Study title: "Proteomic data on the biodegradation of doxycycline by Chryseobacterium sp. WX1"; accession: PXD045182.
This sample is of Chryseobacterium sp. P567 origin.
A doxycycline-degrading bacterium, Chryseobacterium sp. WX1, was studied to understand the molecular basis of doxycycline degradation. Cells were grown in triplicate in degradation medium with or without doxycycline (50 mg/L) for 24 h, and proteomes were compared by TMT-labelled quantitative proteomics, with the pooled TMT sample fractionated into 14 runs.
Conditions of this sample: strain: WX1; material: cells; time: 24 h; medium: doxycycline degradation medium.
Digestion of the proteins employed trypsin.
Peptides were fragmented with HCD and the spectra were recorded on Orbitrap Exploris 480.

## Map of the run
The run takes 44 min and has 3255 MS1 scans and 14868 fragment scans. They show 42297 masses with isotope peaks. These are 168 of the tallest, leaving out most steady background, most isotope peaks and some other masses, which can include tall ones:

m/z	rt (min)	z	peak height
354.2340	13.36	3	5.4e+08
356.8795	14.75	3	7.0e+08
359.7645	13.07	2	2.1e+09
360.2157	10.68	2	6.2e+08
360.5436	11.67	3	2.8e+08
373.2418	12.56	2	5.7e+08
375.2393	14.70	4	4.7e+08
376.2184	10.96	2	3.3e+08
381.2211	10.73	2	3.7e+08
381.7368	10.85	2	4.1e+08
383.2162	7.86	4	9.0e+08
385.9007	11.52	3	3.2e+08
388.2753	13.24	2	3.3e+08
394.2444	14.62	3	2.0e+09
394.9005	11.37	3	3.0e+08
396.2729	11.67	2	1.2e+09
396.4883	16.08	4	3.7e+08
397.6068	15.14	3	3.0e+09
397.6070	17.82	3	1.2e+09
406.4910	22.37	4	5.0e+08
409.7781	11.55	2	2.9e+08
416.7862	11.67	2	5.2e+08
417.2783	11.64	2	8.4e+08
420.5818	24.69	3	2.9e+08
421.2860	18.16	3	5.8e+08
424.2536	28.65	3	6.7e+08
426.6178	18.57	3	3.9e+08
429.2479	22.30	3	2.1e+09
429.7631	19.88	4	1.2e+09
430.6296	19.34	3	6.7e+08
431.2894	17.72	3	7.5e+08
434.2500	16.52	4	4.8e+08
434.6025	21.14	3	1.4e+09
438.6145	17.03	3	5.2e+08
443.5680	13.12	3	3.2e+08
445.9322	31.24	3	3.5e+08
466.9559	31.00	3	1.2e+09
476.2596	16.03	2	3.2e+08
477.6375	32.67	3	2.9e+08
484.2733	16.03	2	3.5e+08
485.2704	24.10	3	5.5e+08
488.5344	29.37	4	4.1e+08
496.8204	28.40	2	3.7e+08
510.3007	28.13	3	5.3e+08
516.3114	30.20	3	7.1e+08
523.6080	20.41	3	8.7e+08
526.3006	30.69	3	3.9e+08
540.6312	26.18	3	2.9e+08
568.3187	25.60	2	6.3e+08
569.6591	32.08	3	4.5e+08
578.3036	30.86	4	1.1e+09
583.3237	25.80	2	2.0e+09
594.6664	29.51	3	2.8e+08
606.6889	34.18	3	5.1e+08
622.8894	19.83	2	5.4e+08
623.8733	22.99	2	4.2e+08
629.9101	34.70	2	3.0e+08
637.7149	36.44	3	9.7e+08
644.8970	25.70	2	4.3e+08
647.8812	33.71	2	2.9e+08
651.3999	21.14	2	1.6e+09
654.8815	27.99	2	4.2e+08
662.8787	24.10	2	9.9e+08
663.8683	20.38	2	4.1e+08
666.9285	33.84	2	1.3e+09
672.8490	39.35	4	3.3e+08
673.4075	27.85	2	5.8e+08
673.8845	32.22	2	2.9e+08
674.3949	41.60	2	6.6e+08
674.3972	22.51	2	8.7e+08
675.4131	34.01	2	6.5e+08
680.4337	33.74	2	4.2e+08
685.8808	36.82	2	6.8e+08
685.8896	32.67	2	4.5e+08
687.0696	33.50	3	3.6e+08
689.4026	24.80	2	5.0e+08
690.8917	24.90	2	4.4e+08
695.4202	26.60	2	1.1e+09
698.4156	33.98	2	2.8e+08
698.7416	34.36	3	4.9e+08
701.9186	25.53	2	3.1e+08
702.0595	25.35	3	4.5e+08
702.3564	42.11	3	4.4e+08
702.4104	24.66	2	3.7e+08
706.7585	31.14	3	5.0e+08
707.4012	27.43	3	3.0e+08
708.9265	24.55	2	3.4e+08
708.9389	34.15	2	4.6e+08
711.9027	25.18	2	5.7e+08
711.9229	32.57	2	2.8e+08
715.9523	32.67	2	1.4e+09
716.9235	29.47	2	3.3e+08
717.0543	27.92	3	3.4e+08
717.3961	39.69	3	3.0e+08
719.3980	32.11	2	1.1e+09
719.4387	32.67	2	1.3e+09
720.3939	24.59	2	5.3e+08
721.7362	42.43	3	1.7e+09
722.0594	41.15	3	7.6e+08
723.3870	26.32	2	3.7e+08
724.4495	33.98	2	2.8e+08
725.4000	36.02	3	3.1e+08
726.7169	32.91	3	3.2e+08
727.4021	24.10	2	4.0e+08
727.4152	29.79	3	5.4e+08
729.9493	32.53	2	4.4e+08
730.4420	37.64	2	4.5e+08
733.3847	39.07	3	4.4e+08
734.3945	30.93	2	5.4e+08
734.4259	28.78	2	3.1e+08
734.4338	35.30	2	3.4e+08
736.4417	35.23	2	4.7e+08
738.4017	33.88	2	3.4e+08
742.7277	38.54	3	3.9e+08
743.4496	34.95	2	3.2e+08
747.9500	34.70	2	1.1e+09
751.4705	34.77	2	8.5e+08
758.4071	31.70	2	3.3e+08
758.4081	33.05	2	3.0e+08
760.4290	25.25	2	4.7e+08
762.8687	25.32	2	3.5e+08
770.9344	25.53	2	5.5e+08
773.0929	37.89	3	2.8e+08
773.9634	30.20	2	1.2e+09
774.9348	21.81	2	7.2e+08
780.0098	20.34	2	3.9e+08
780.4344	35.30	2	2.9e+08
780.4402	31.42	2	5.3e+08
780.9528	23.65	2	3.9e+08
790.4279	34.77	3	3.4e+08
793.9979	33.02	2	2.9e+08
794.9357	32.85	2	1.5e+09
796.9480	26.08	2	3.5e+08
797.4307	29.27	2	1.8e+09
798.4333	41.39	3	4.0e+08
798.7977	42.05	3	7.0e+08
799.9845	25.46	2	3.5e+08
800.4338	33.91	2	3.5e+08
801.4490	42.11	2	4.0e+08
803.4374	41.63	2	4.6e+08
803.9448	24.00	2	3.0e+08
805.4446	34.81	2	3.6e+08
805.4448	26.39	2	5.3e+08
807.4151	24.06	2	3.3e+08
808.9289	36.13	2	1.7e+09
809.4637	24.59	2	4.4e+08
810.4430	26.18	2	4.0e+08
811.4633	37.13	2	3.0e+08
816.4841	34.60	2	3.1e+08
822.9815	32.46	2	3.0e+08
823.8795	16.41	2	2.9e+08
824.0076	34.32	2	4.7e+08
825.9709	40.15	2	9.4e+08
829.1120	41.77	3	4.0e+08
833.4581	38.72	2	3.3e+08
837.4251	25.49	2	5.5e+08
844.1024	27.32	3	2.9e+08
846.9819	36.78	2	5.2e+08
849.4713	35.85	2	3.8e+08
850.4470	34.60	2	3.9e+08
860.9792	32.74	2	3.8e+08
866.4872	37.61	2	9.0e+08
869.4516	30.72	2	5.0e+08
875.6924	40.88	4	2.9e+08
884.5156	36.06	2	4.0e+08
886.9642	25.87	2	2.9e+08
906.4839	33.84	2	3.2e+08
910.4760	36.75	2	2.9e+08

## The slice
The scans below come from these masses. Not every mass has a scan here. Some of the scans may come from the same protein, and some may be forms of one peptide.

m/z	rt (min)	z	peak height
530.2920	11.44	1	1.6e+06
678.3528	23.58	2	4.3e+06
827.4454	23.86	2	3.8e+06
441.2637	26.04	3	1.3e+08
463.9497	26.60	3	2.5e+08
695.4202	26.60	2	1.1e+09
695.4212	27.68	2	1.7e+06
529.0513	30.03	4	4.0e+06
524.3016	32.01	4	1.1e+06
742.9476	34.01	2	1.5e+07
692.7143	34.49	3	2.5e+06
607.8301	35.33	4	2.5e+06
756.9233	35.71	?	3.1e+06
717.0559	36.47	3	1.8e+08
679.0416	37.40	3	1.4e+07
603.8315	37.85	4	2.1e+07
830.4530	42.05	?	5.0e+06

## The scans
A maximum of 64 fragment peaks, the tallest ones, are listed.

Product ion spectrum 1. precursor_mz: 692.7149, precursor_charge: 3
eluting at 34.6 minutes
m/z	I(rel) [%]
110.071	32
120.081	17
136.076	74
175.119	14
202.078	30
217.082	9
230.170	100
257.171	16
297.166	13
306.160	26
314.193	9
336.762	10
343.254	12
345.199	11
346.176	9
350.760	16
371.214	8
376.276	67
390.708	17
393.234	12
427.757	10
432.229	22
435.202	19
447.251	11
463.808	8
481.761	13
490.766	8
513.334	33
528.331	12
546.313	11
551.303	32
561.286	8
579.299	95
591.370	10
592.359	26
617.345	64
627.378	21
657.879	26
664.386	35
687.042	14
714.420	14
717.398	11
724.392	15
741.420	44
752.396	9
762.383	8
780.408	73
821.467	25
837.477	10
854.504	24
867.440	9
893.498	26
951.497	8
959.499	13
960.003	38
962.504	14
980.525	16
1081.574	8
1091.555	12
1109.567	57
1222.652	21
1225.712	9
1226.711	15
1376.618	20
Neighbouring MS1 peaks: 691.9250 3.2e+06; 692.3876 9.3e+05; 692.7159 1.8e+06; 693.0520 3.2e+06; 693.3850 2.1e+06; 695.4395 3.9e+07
ID: [+229.1629]-LK[+229.1629]PEEQMLVDEMR (prob. 99%)
Fragment assignments: 175.119 = y_1+, 230.170 = whole tag, 306.160 = y_2+, 343.254 = b_1+, 350.760 = b_2++, 435.202 = y_3+, 463.808 = b_4++, 528.331 = b_5++, 592.359 = b_6++, 657.879 = b_7++, 687.042 = prec-NH3+++, 714.420 = b_8++, 762.383 = y_6+, 821.467 = b_10++, 867.440 = y_12++, 1376.618 = y_11+

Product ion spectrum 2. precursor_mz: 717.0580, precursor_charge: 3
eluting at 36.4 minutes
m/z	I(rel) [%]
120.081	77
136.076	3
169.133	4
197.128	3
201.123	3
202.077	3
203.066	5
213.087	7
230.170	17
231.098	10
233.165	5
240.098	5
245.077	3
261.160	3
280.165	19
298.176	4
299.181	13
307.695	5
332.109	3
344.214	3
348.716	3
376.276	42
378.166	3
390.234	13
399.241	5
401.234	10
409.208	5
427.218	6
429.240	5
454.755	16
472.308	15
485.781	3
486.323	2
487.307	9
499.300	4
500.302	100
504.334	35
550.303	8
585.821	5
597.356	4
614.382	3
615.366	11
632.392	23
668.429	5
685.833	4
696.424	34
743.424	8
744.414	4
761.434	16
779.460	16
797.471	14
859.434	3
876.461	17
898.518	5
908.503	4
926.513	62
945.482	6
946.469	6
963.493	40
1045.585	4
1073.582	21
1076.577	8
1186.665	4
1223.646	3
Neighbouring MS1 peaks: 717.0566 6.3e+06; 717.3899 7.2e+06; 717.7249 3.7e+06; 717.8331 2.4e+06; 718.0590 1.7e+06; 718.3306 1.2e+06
ID: [+229.1629]-NGVPVTEFLSDEQQK[+229.1629] (prob. 99%)
Fragment assignments: 120.081 = imm(F), 169.133 = int. VP-CO, 197.128 = int. VP, 201.123 = int. VT, 203.066 = int. SD, 213.087 = int. TE-H2O, 230.170 = whole tag, 231.098 = int. TE, 233.165 = int. FL-CO, 245.077 = int. DE, 261.160 = int. FL, 280.165 = int. PVT-H2O, 298.176 = int. PVT, 332.109 = int. SDE, 344.214 = b_1+, 376.276 = y_1+, 378.166 = int. TEF, 401.234 = b_2+, 427.218 = int. PVTE, 472.308 = a_3+, 486.323 = y_2-H2O+, 487.307 = y_2-NH3+, 500.302 = b_3+, 504.334 = y_2+, 597.356 = b_4+, 614.382 = y_3-H2O+, 615.366 = y_3-NH3+, 632.392 = y_3+, 668.429 = a_5+, 696.424 = b_5+, 743.424 = y_4-H2O+, 744.414 = y_4-NH3+, 761.434 = y_4+, 779.460 = b_6-H2O+, 797.471 = b_6+, 859.434 = y_5-NH3+, 876.461 = y_5+, 898.518 = a_7+, 908.503 = b_7-H2O+, 926.513 = b_7+, 945.482 = y_6-H2O+, 946.469 = y_6-NH3+, 963.493 = y_6+, 1045.585 = a_8+, 1073.582 = b_8+, 1076.577 = y_7+, 1186.665 = b_9+, 1223.646 = y_8+

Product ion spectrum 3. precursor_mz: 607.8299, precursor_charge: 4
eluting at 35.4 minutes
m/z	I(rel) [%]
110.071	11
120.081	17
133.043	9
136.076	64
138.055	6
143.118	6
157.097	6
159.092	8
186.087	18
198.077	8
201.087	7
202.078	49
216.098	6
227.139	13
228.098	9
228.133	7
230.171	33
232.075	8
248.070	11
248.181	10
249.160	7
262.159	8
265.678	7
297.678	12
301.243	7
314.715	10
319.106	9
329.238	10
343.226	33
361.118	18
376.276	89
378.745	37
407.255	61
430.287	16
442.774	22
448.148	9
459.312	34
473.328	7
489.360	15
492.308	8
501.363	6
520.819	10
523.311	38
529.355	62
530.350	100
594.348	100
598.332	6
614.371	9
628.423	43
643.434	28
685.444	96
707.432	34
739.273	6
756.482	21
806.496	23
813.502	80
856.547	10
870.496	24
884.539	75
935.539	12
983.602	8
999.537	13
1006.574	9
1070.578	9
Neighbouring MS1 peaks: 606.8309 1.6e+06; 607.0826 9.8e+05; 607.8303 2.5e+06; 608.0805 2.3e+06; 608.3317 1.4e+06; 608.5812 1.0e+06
ID: [+229.1629]-VTVVGAGAVGASC[+57.0215]AEYIAM[+15.9949]K[+229.1629] (prob. 99%)
Fragment assignments: 133.043 = imm(C(cam)), 136.076 = imm(Y), 157.097 = int. VG, 186.087 = int. GAG, 201.087 = int. AE, 216.098 = int. GAS, 228.133 = int. VGA, 230.171 = whole tag, 232.075 = int. C[+57.0215]A, 248.070 = int. SC[+57.0215], 262.159 = y_2++, 265.678 = y_3-CH4SO++, 297.678 = y_3++, 301.243 = a_1+, 319.106 = int. ASC[+57.0215], 329.238 = b_1+, 361.118 = int. C[+57.0215]AE, 376.276 = y_1+, 430.287 = b_2+, 448.148 = int. SC[+57.0215]AE, 459.312 = y_2-CH4SO+, 501.363 = a_3+, 523.311 = y_2+, 529.355 = b_3+, 530.350 = y_3-CH4SO+, 594.348 = y_3+, 628.423 = b_4+, 643.434 = y_4-CH4SO+, 685.444 = b_5+, 707.432 = y_4+, 756.482 = b_6+, 806.496 = y_5-CH4SO+, 813.502 = b_7+, 856.547 = a_8+, 870.496 = y_5+, 884.539 = b_8+, 935.539 = y_6-CH4SO+, 983.602 = b_9+, 999.537 = y_6+, 1006.574 = y_7-CH4SO+, 1070.578 = y_7+

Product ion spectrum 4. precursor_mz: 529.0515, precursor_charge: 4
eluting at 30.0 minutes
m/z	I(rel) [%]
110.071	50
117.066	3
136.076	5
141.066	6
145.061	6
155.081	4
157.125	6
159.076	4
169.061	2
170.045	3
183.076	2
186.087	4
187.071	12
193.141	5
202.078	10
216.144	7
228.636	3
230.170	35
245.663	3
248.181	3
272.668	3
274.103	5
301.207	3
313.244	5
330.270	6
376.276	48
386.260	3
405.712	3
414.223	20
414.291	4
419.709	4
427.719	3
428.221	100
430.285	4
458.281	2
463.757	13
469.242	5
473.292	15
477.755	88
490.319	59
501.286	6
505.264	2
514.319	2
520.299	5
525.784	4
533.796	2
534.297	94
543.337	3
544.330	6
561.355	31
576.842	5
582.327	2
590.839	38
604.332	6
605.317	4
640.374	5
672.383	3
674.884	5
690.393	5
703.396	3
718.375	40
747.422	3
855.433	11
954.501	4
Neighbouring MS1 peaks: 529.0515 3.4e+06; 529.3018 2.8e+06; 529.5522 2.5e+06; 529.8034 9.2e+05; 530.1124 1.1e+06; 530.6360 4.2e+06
ID: [+229.1629]-SMGVNHVLLVSGEANK[+229.1629] (prob. 99%)
Fragment assignments: 110.071 = imm(H), 117.066 = int. SG-CO, 145.061 = int. SG, 159.076 = int. GE-CO, 169.061 = int. GE-H2O, 186.087 = int. AN, 187.071 = int. GE, 230.170 = whole tag, 245.663 = y_2++, 272.668 = y_3-NH3++, 274.103 = int. SGE, 376.276 = y_1+, 419.709 = b_6-NH3++, 428.221 = b_6++, 469.242 = b_7-NH3++, 473.292 = y_2-NH3+, 477.755 = b_7++, 490.319 = y_2+, 505.264 = b_3+, 525.784 = b_8-NH3++, 534.297 = b_8++, 544.330 = y_3-NH3+, 561.355 = y_3+, 582.327 = b_9-NH3++, 590.839 = b_9++, 604.332 = b_4+, 640.374 = b_10++, 672.383 = y_4-H2O+, 674.884 = b_11-H2O++, 690.393 = y_4+, 703.396 = b_12-H2O++, 718.375 = b_5+, 747.422 = y_5+, 855.433 = b_6+, 954.501 = b_7+

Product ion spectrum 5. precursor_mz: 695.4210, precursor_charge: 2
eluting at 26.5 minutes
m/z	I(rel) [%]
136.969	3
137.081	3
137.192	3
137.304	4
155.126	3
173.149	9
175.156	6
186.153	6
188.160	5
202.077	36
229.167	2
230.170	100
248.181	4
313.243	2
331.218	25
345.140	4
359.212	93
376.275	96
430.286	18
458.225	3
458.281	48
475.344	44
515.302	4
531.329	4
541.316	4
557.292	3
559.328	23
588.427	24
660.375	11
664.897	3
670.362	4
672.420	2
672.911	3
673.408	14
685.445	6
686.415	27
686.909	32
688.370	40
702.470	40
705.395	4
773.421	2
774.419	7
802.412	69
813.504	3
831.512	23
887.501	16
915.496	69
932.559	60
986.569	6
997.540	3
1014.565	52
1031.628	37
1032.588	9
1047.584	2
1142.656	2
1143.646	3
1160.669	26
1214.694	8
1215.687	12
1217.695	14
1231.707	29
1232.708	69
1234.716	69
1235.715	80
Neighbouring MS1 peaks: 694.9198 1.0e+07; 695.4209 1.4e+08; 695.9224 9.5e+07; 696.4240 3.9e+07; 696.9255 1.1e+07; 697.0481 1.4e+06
ID: [+229.1629]-EVTENLVK[+229.1629] (prob. 99%)
Fragment assignments: 230.170 = whole tag, 331.218 = a_1+, 345.140 = int. TEN, 359.212 = b_1+, 376.275 = y_1+, 430.286 = a_2+, 458.225 = int. TENL, 458.281 = b_2+, 475.344 = y_2+, 531.329 = a_3+, 541.316 = b_3-H2O+, 559.328 = b_3+, 588.427 = y_3+, 660.375 = a_4+, 670.362 = b_4-H2O+, 685.445 = y_4-NH3+, 686.415 = prec-H2O++, 686.909 = prec-NH3++, 688.370 = b_4+, 702.470 = y_4+, 774.419 = a_5+, 802.412 = b_5+, 813.504 = y_5-H2O+, 831.512 = y_5+, 887.501 = a_6+, 915.496 = b_6+, 932.559 = y_6+, 986.569 = a_7+, 997.540 = b_7-NH3+, 1014.565 = b_7+, 1031.628 = y_7+

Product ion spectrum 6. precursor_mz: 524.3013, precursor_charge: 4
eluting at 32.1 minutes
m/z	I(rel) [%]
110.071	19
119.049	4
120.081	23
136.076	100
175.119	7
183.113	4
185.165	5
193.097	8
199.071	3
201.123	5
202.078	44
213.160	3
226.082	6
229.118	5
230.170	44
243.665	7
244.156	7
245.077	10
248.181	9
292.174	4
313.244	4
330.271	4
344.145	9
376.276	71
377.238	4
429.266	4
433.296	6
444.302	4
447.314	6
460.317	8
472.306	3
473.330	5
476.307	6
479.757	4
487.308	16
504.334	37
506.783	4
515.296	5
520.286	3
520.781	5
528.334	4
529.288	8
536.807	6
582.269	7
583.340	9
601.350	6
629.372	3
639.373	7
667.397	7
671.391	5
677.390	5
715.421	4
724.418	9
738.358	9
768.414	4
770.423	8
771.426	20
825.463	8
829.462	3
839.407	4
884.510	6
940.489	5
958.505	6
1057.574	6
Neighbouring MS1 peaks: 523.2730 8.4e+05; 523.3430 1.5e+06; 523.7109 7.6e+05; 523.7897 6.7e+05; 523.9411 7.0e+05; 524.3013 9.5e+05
ID: ENK[+229.1629]IDEVIVTGYQK[+229.1629] (prob. 99%)
Fragment assignments: 136.076 = imm(Y), 183.113 = int. VT-H2O, 185.165 = int. VI-CO, 201.123 = int. VT, 213.160 = int. VI, 226.082 = b_2-H2O+, 229.118 = int. ID, 230.170 = whole tag, 244.156 = y_2-NH3++, 245.077 = int. DE, 292.174 = b_3-H2O++, 344.145 = int. DEV, 376.276 = y_1+, 472.306 = int. NK[+229.1629], 479.757 = b_6++, 487.308 = y_2-NH3+, 504.334 = y_2+, 520.286 = b_7-H2O++, 520.781 = b_7-NH3++, 529.288 = b_7++, 583.340 = b_3-H2O+, 601.350 = b_3+, 667.397 = y_3+, 715.421 = int. K[+229.1629]IDE, 724.418 = y_4+, 825.463 = y_5+, 829.462 = b_5+, 940.489 = b_6-H2O+, 958.505 = b_6+, 1057.574 = b_7+

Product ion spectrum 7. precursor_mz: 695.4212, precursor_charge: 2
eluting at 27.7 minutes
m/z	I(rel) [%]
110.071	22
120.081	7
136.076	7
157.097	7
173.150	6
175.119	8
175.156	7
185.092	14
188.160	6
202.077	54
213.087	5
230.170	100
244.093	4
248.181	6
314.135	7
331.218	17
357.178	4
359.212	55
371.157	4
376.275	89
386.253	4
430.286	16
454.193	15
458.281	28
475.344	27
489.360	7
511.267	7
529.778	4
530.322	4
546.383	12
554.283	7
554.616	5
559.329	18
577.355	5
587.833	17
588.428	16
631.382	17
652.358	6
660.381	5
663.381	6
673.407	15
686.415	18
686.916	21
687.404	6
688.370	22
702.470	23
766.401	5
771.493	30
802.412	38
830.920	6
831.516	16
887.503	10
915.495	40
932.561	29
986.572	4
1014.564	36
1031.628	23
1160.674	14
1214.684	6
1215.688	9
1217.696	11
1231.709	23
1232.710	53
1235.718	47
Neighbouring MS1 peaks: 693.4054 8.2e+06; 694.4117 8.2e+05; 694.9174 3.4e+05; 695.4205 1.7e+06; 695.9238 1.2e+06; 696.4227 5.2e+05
The same precursor as scan 5. The peaks in common include scan 5's b_7+, y_1+, y_2+, y_3+, y_4+, y_5+, y_6+ and y_7+.
ID: [+229.1629]-EVTENLVK[+229.1629] (prob. 99%)
Fragment assignments: 230.170 = whole tag, 244.093 = int. EN, 331.218 = a_1+, 357.178 = int. ENL, 359.212 = b_1+, 376.275 = y_1+, 430.286 = a_2+, 458.281 = b_2+, 475.344 = y_2+, 559.329 = b_3+, 588.428 = y_3+, 686.415 = prec-H2O++, 686.916 = prec-H2O++ iso1, 688.370 = b_4+, 702.470 = y_4+, 802.412 = b_5+, 831.516 = y_5+, 887.503 = a_6+, 915.495 = b_6+, 932.561 = y_6+, 986.572 = a_7+, 1014.564 = b_7+, 1031.628 = y_7+

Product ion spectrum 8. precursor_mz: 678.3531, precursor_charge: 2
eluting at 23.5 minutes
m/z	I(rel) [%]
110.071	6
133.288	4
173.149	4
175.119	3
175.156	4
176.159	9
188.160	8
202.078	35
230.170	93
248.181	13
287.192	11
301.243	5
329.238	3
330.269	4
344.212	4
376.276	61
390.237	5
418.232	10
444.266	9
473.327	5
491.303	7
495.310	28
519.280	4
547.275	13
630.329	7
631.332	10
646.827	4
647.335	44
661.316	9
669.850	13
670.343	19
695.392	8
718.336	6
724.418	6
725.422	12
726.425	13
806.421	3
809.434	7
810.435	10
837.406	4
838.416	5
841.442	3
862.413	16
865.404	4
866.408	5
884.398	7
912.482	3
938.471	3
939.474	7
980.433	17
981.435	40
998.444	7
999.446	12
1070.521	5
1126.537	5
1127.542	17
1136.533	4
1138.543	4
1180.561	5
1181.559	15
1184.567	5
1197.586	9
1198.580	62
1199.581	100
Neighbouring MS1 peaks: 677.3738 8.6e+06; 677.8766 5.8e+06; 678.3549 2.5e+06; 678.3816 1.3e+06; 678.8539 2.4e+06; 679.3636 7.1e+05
ID: [+229.1629]-GMENGFDK[+229.1629] (prob. 99%)
Fragment assignments: 230.170 = whole tag, 287.192 = b_1+, 376.276 = y_1+, 390.237 = a_2+, 418.232 = b_2+, 491.303 = y_2+, 519.280 = a_3+, 547.275 = b_3+, 661.316 = b_4+, 695.392 = y_4+, 718.336 = b_5+, 809.434 = y_5+, 837.406 = a_6+, 865.404 = b_6+, 938.471 = y_6+, 980.433 = b_7+

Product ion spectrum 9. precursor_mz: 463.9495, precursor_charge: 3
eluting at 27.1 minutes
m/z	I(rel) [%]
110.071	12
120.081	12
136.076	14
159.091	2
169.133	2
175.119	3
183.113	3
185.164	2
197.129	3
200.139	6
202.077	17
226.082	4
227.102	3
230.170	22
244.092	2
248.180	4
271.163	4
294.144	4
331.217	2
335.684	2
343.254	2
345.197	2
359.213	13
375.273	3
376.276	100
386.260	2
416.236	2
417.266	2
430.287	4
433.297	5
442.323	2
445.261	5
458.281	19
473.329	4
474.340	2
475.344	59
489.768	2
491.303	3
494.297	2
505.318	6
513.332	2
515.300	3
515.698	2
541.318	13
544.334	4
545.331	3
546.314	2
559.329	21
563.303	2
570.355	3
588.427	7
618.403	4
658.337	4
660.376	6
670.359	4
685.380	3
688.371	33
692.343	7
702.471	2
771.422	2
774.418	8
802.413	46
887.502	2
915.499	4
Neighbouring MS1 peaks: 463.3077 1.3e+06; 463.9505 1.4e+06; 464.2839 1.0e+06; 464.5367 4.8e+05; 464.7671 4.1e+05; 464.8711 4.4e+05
Same neutral mass as scan 5, in a different charge state. Shared peaks include that scan's b_3+, b_4+, b_5+, b_6+, y_1+, y_2+, y_3+ and y_4+.
ID: [+229.1629]-EVTENLVK[+229.1629] (prob. 99%)
Fragment assignments: 226.082 = int. EN-H2O, 230.170 = whole tag, 244.092 = int. EN, 331.217 = a_1+, 359.213 = b_1+, 376.276 = y_1+, 430.287 = a_2+, 458.281 = b_2+, 475.344 = y_2+, 541.318 = b_3-H2O+, 559.329 = b_3+, 588.427 = y_3+, 660.376 = a_4+, 670.359 = b_4-H2O+, 688.371 = b_4+, 702.471 = y_4+, 774.418 = a_5+, 802.413 = b_5+, 887.502 = a_6+, 915.499 = b_6+

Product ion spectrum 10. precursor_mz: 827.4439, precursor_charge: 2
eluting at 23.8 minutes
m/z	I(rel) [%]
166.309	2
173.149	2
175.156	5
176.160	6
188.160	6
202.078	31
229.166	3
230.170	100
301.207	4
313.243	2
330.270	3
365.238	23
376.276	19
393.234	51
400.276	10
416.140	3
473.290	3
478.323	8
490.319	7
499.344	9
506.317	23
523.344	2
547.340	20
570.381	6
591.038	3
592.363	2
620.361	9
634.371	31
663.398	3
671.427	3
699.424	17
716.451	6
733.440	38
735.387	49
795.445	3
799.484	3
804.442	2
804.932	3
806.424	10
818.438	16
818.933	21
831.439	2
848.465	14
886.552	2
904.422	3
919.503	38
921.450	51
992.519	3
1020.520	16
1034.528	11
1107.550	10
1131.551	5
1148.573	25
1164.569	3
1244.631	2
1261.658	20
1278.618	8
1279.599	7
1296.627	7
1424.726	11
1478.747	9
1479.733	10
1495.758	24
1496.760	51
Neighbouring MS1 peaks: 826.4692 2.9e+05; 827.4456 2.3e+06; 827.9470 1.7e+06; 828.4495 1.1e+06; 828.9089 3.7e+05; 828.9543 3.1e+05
ID: [+229.1629]-YINDADVSGNK[+229.1629] (prob. 65%); else [+229.1629]-YLNDADVSGNK[+229.1629] (prob. 35%)
Fragment assignments for the first candidate: 230.170 = whole tag, 365.238 = a_1+, 376.276 = y_1+, 393.234 = b_1+, 416.140 = int. NDAD, 473.290 = y_2-NH3+, 478.323 = a_2+, 490.319 = y_2+, 506.317 = b_2+, 547.340 = y_3+, 592.363 = a_3+, 620.361 = b_3+, 634.371 = y_4+, 733.440 = y_5+, 735.387 = b_4+, 806.424 = b_5+, 818.438 = prec-H2O++, 818.933 = prec-NH3++, 831.439 = y_6-NH3+, 848.465 = y_6+, 904.422 = b_6-NH3+, 919.503 = y_7+, 921.450 = b_6+, 992.519 = a_7+, 1020.520 = b_7+, 1034.528 = y_8+, 1107.550 = b_8+, 1131.551 = y_9-NH3+, 1148.573 = y_9+, 1164.569 = b_9+, 1244.631 = y_10-NH3+, 1261.658 = y_10+, 1278.618 = b_10+

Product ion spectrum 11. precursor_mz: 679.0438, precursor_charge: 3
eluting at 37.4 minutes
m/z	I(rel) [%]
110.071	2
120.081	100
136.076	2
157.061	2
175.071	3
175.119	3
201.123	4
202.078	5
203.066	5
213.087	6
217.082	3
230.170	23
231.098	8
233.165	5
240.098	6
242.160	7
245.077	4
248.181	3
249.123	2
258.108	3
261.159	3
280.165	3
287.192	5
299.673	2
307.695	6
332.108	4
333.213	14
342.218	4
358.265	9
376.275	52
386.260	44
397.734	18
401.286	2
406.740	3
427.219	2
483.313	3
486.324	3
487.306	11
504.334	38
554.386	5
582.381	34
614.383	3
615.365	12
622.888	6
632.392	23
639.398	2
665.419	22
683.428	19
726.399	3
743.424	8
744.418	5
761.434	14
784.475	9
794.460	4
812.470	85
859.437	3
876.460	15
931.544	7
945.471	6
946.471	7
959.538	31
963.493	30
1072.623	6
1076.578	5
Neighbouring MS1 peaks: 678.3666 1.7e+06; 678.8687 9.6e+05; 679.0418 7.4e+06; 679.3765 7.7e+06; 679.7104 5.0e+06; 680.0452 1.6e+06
Relative to scan 2, this peptide measures about 114.04 Da lighter. The peaks in common include that scan's y_1+, y_2+, y_3+, y_4+, y_5+, y_6+ and y_7+. Moved by the same mass: that scan's b_2+ to 287.192 (b_1+ here), b_3+ to 386.260 (b_2+ here), b_4+ to 483.313 (b_3+ here), b_5+ to 582.381 (b_4+ here), b_6+ to 683.428 (b_5+ here).
ID: [+229.1629]-GVPVTEFLSDEQQK[+229.1629] (prob. 99%)
Fragment assignments: 120.081 = imm(F), 175.071 = int. SD-CO, 201.123 = int. VT, 203.066 = int. SD, 213.087 = int. TE-H2O, 217.082 = int. DE-CO, 230.170 = whole tag, 231.098 = int. TE, 233.165 = int. FL-CO, 240.098 = int. EQ-H2O, 245.077 = int. DE, 258.108 = int. EQ, 261.159 = int. FL, 287.192 = b_1+, 332.108 = int. SDE, 358.265 = a_2+, 376.275 = y_1+, 386.260 = b_2+, 427.219 = int. PVTE, 483.313 = b_3+, 486.324 = y_2-H2O+, 487.306 = y_2-NH3+, 504.334 = y_2+, 554.386 = a_4+, 582.381 = b_4+, 614.383 = y_3-H2O+, 615.365 = y_3-NH3+, 632.392 = y_3+, 665.419 = b_5-H2O+, 683.428 = b_5+, 743.424 = y_4-H2O+, 761.434 = y_4+, 784.475 = a_6+, 794.460 = b_6-H2O+, 812.470 = b_6+, 859.437 = y_5-NH3+, 876.460 = y_5+, 931.544 = a_7+, 946.471 = y_6-NH3+, 959.538 = b_7+, 963.493 = y_6+, 1072.623 = b_8+, 1076.578 = y_7+

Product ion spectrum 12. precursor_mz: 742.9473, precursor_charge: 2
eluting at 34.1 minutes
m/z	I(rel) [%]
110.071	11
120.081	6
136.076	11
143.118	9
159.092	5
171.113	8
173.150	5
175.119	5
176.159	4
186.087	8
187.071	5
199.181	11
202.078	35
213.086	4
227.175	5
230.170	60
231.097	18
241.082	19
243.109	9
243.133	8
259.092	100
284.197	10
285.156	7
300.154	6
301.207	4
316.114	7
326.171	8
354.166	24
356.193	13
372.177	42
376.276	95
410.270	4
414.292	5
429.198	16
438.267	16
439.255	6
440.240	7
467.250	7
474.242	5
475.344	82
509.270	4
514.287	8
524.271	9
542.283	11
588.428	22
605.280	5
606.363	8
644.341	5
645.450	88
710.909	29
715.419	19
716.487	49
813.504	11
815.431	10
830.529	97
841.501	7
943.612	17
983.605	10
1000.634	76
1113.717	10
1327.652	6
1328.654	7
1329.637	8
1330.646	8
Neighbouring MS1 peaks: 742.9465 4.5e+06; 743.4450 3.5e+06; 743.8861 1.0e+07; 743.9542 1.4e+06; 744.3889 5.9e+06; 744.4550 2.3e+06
ID: EELIGINAGIVK[+229.1629] (prob. 99%)
Fragment assignments: 143.118 = int. IG-CO, 171.113 = int. IG, 186.087 = int. NA, 199.181 = int. LI-CO, 227.175 = int. LI, 230.170 = whole tag, 231.097 = a_2+, 241.082 = b_2-H2O+, 243.109 = int. NAG, 243.133 = int. EL, 259.092 = b_2+, 284.197 = int. LIG, 285.156 = int. GIN, 354.166 = b_3-H2O+, 356.193 = int. GINA, 372.177 = b_3+, 376.276 = y_1+, 467.250 = b_4-H2O+, 475.344 = y_2+, 514.287 = a_5+, 524.271 = b_5-H2O+, 542.283 = b_5+, 588.428 = y_3+, 645.450 = y_4+, 716.487 = y_5+, 813.504 = y_6-NH3+, 830.529 = y_6+, 943.612 = y_7+, 983.605 = y_8-NH3+, 1000.634 = y_8+, 1113.717 = y_9+

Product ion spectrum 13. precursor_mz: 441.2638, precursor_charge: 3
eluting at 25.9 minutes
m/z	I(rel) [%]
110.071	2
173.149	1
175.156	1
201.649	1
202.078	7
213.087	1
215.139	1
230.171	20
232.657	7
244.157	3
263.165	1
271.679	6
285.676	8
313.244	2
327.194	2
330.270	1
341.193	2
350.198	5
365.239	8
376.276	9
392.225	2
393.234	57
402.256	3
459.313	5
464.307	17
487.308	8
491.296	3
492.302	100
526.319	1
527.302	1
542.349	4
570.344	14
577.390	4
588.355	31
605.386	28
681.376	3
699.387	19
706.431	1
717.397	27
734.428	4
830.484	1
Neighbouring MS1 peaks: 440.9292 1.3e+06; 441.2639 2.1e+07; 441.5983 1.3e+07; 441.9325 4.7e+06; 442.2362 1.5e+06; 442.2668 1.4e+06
ID: [+229.1629]-YVIEET[-18.0106]K[+229.1629] (prob. 85%)
Fragment assignments: 213.087 = int. ET[-18.0106], 230.171 = whole tag, 285.676 = y_3-H2O++, 350.198 = y_4-H2O++, 365.239 = a_1+, 376.276 = y_1+, 393.234 = b_1+, 459.313 = y_2+, 464.307 = a_2+, 492.302 = b_2+, 570.344 = y_3-H2O+, 577.390 = a_3+, 588.355 = y_3+, 605.386 = b_3+, 699.387 = y_4-H2O+, 706.431 = a_4+, 717.397 = y_4+, 734.428 = b_4+, 830.484 = y_5+

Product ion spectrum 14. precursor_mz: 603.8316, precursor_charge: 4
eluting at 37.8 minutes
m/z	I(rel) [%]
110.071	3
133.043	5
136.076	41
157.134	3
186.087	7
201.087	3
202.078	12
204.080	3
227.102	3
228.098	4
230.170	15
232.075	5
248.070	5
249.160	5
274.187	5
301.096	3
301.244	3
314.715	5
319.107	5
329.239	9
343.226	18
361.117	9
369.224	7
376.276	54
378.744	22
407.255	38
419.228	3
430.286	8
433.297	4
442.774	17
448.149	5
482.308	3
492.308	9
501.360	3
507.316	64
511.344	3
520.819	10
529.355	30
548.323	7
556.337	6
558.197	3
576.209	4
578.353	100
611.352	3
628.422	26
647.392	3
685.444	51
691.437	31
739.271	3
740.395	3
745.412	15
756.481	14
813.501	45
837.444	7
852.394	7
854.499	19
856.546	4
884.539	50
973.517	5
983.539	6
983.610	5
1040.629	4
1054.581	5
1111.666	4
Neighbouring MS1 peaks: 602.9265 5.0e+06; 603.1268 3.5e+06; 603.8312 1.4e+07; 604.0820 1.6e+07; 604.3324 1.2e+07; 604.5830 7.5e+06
Relative to scan 3, the neutral mass is about 15.99 Da lighter. Recurring here: that scan's b_3+, b_4+, b_5+, b_6+, b_7+, b_8+, b_9+ and y_1+. Shifted by that mass: scan 3's y_2+ to 507.316, y_3+ to 578.353, y_4+ to 691.437, y_5+ to 854.499, y_6+ to 983.539.
ID: [+229.1629]-VTVVGAGAVGASC[+57.0215]AEYIAMK[+229.1629] (prob. 99%)
Fragment assignments: 133.043 = imm(C(cam)), 136.076 = imm(Y), 186.087 = int. GAG, 201.087 = int. AE, 204.080 = int. C[+57.0215]A-CO, 230.170 = whole tag, 232.075 = int. C[+57.0215]A, 248.070 = int. SC[+57.0215], 301.096 = int. ASC[+57.0215]-H2O, 301.244 = a_1+, 319.107 = int. ASC[+57.0215], 329.239 = b_1+, 361.117 = int. C[+57.0215]AE, 376.276 = y_1+, 430.286 = b_2+, 448.149 = int. SC[+57.0215]AE, 501.360 = a_3+, 507.316 = y_2+, 511.344 = b_3-H2O+, 529.355 = b_3+, 578.353 = y_3+, 628.422 = b_4+, 685.444 = b_5+, 691.437 = y_4+, 756.481 = b_6+, 813.501 = b_7+, 854.499 = y_5+, 856.546 = a_8+, 884.539 = b_8+, 983.539 = y_6+, 983.610 = b_9+, 1040.629 = b_10+, 1054.581 = y_7+, 1111.666 = b_11+

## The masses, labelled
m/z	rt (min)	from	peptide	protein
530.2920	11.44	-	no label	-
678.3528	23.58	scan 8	[+229.1629]-GMENGFDK[+229.1629]	ABC transporter permease (A0A5R9PML6)
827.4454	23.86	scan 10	[+229.1629]-YINDADVSGNK[+229.1629] (I or L uncertain)	ABC transporter permease (A0A5R9PML6)
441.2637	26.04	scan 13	[+229.1629]-YVIEET[-18.0106]K[+229.1629]	Malate dehydrogenase (A0A411DJG6)
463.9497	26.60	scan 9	[+229.1629]-EVTENLVK[+229.1629]	Malate dehydrogenase (A0A411DJG6)
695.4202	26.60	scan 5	[+229.1629]-EVTENLVK[+229.1629]	Malate dehydrogenase (A0A411DJG6)
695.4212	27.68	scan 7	[+229.1629]-EVTENLVK[+229.1629]	Malate dehydrogenase (A0A411DJG6)
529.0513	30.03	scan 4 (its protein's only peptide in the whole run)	[+229.1629]-SMGVNHVLLVSGEANK[+229.1629]	Tyrosine lyase ThiH (A0A1N7PLT7) (rests on one peptide)
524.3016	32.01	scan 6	ENK[+229.1629]IDEVIVTGYQK[+229.1629]	SusC/RagA family TonB-linked outer membrane protein (A0A411DJ50)
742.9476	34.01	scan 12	EELIGINAGIVK[+229.1629]	Malate dehydrogenase (A0A411DJG6)
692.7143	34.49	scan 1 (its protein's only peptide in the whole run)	[+229.1629]-LK[+229.1629]PEEQMLVDEMR	DNA polymerase III subunit alpha (A0A411DLM8) (rests on one peptide)
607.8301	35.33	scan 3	[+229.1629]-VTVVGAGAVGASC[+57.0215]AEYIAM[+15.9949]K[+229.1629]	Malate dehydrogenase (A0A411DJG6)
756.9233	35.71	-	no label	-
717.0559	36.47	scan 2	[+229.1629]-NGVPVTEFLSDEQQK[+229.1629]	Malate dehydrogenase (A0A411DJG6)
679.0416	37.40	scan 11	[+229.1629]-GVPVTEFLSDEQQK[+229.1629]	Malate dehydrogenase (A0A411DJG6)
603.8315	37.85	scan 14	[+229.1629]-VTVVGAGAVGASC[+57.0215]AEYIAMK[+229.1629]	Malate dehydrogenase (A0A411DJG6)
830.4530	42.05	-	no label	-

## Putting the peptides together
- Scans 2, 3, 5, 7, 9, 11, 12, 13 and 14: 6 peptides of Malate dehydrogenase (EU348_04575, A0A411DJG6, Chryseobacterium indologenes). These scans cover residues 3-22, 89-108 and 190-211 of its 308 residues.
- Scans 8 and 10: 2 peptides of ABC transporter permease (EG352_10470, A0A5R9PML6, Chryseobacterium indologenes). These scans cover residues 47-54 and 152-162 of its 423 residues.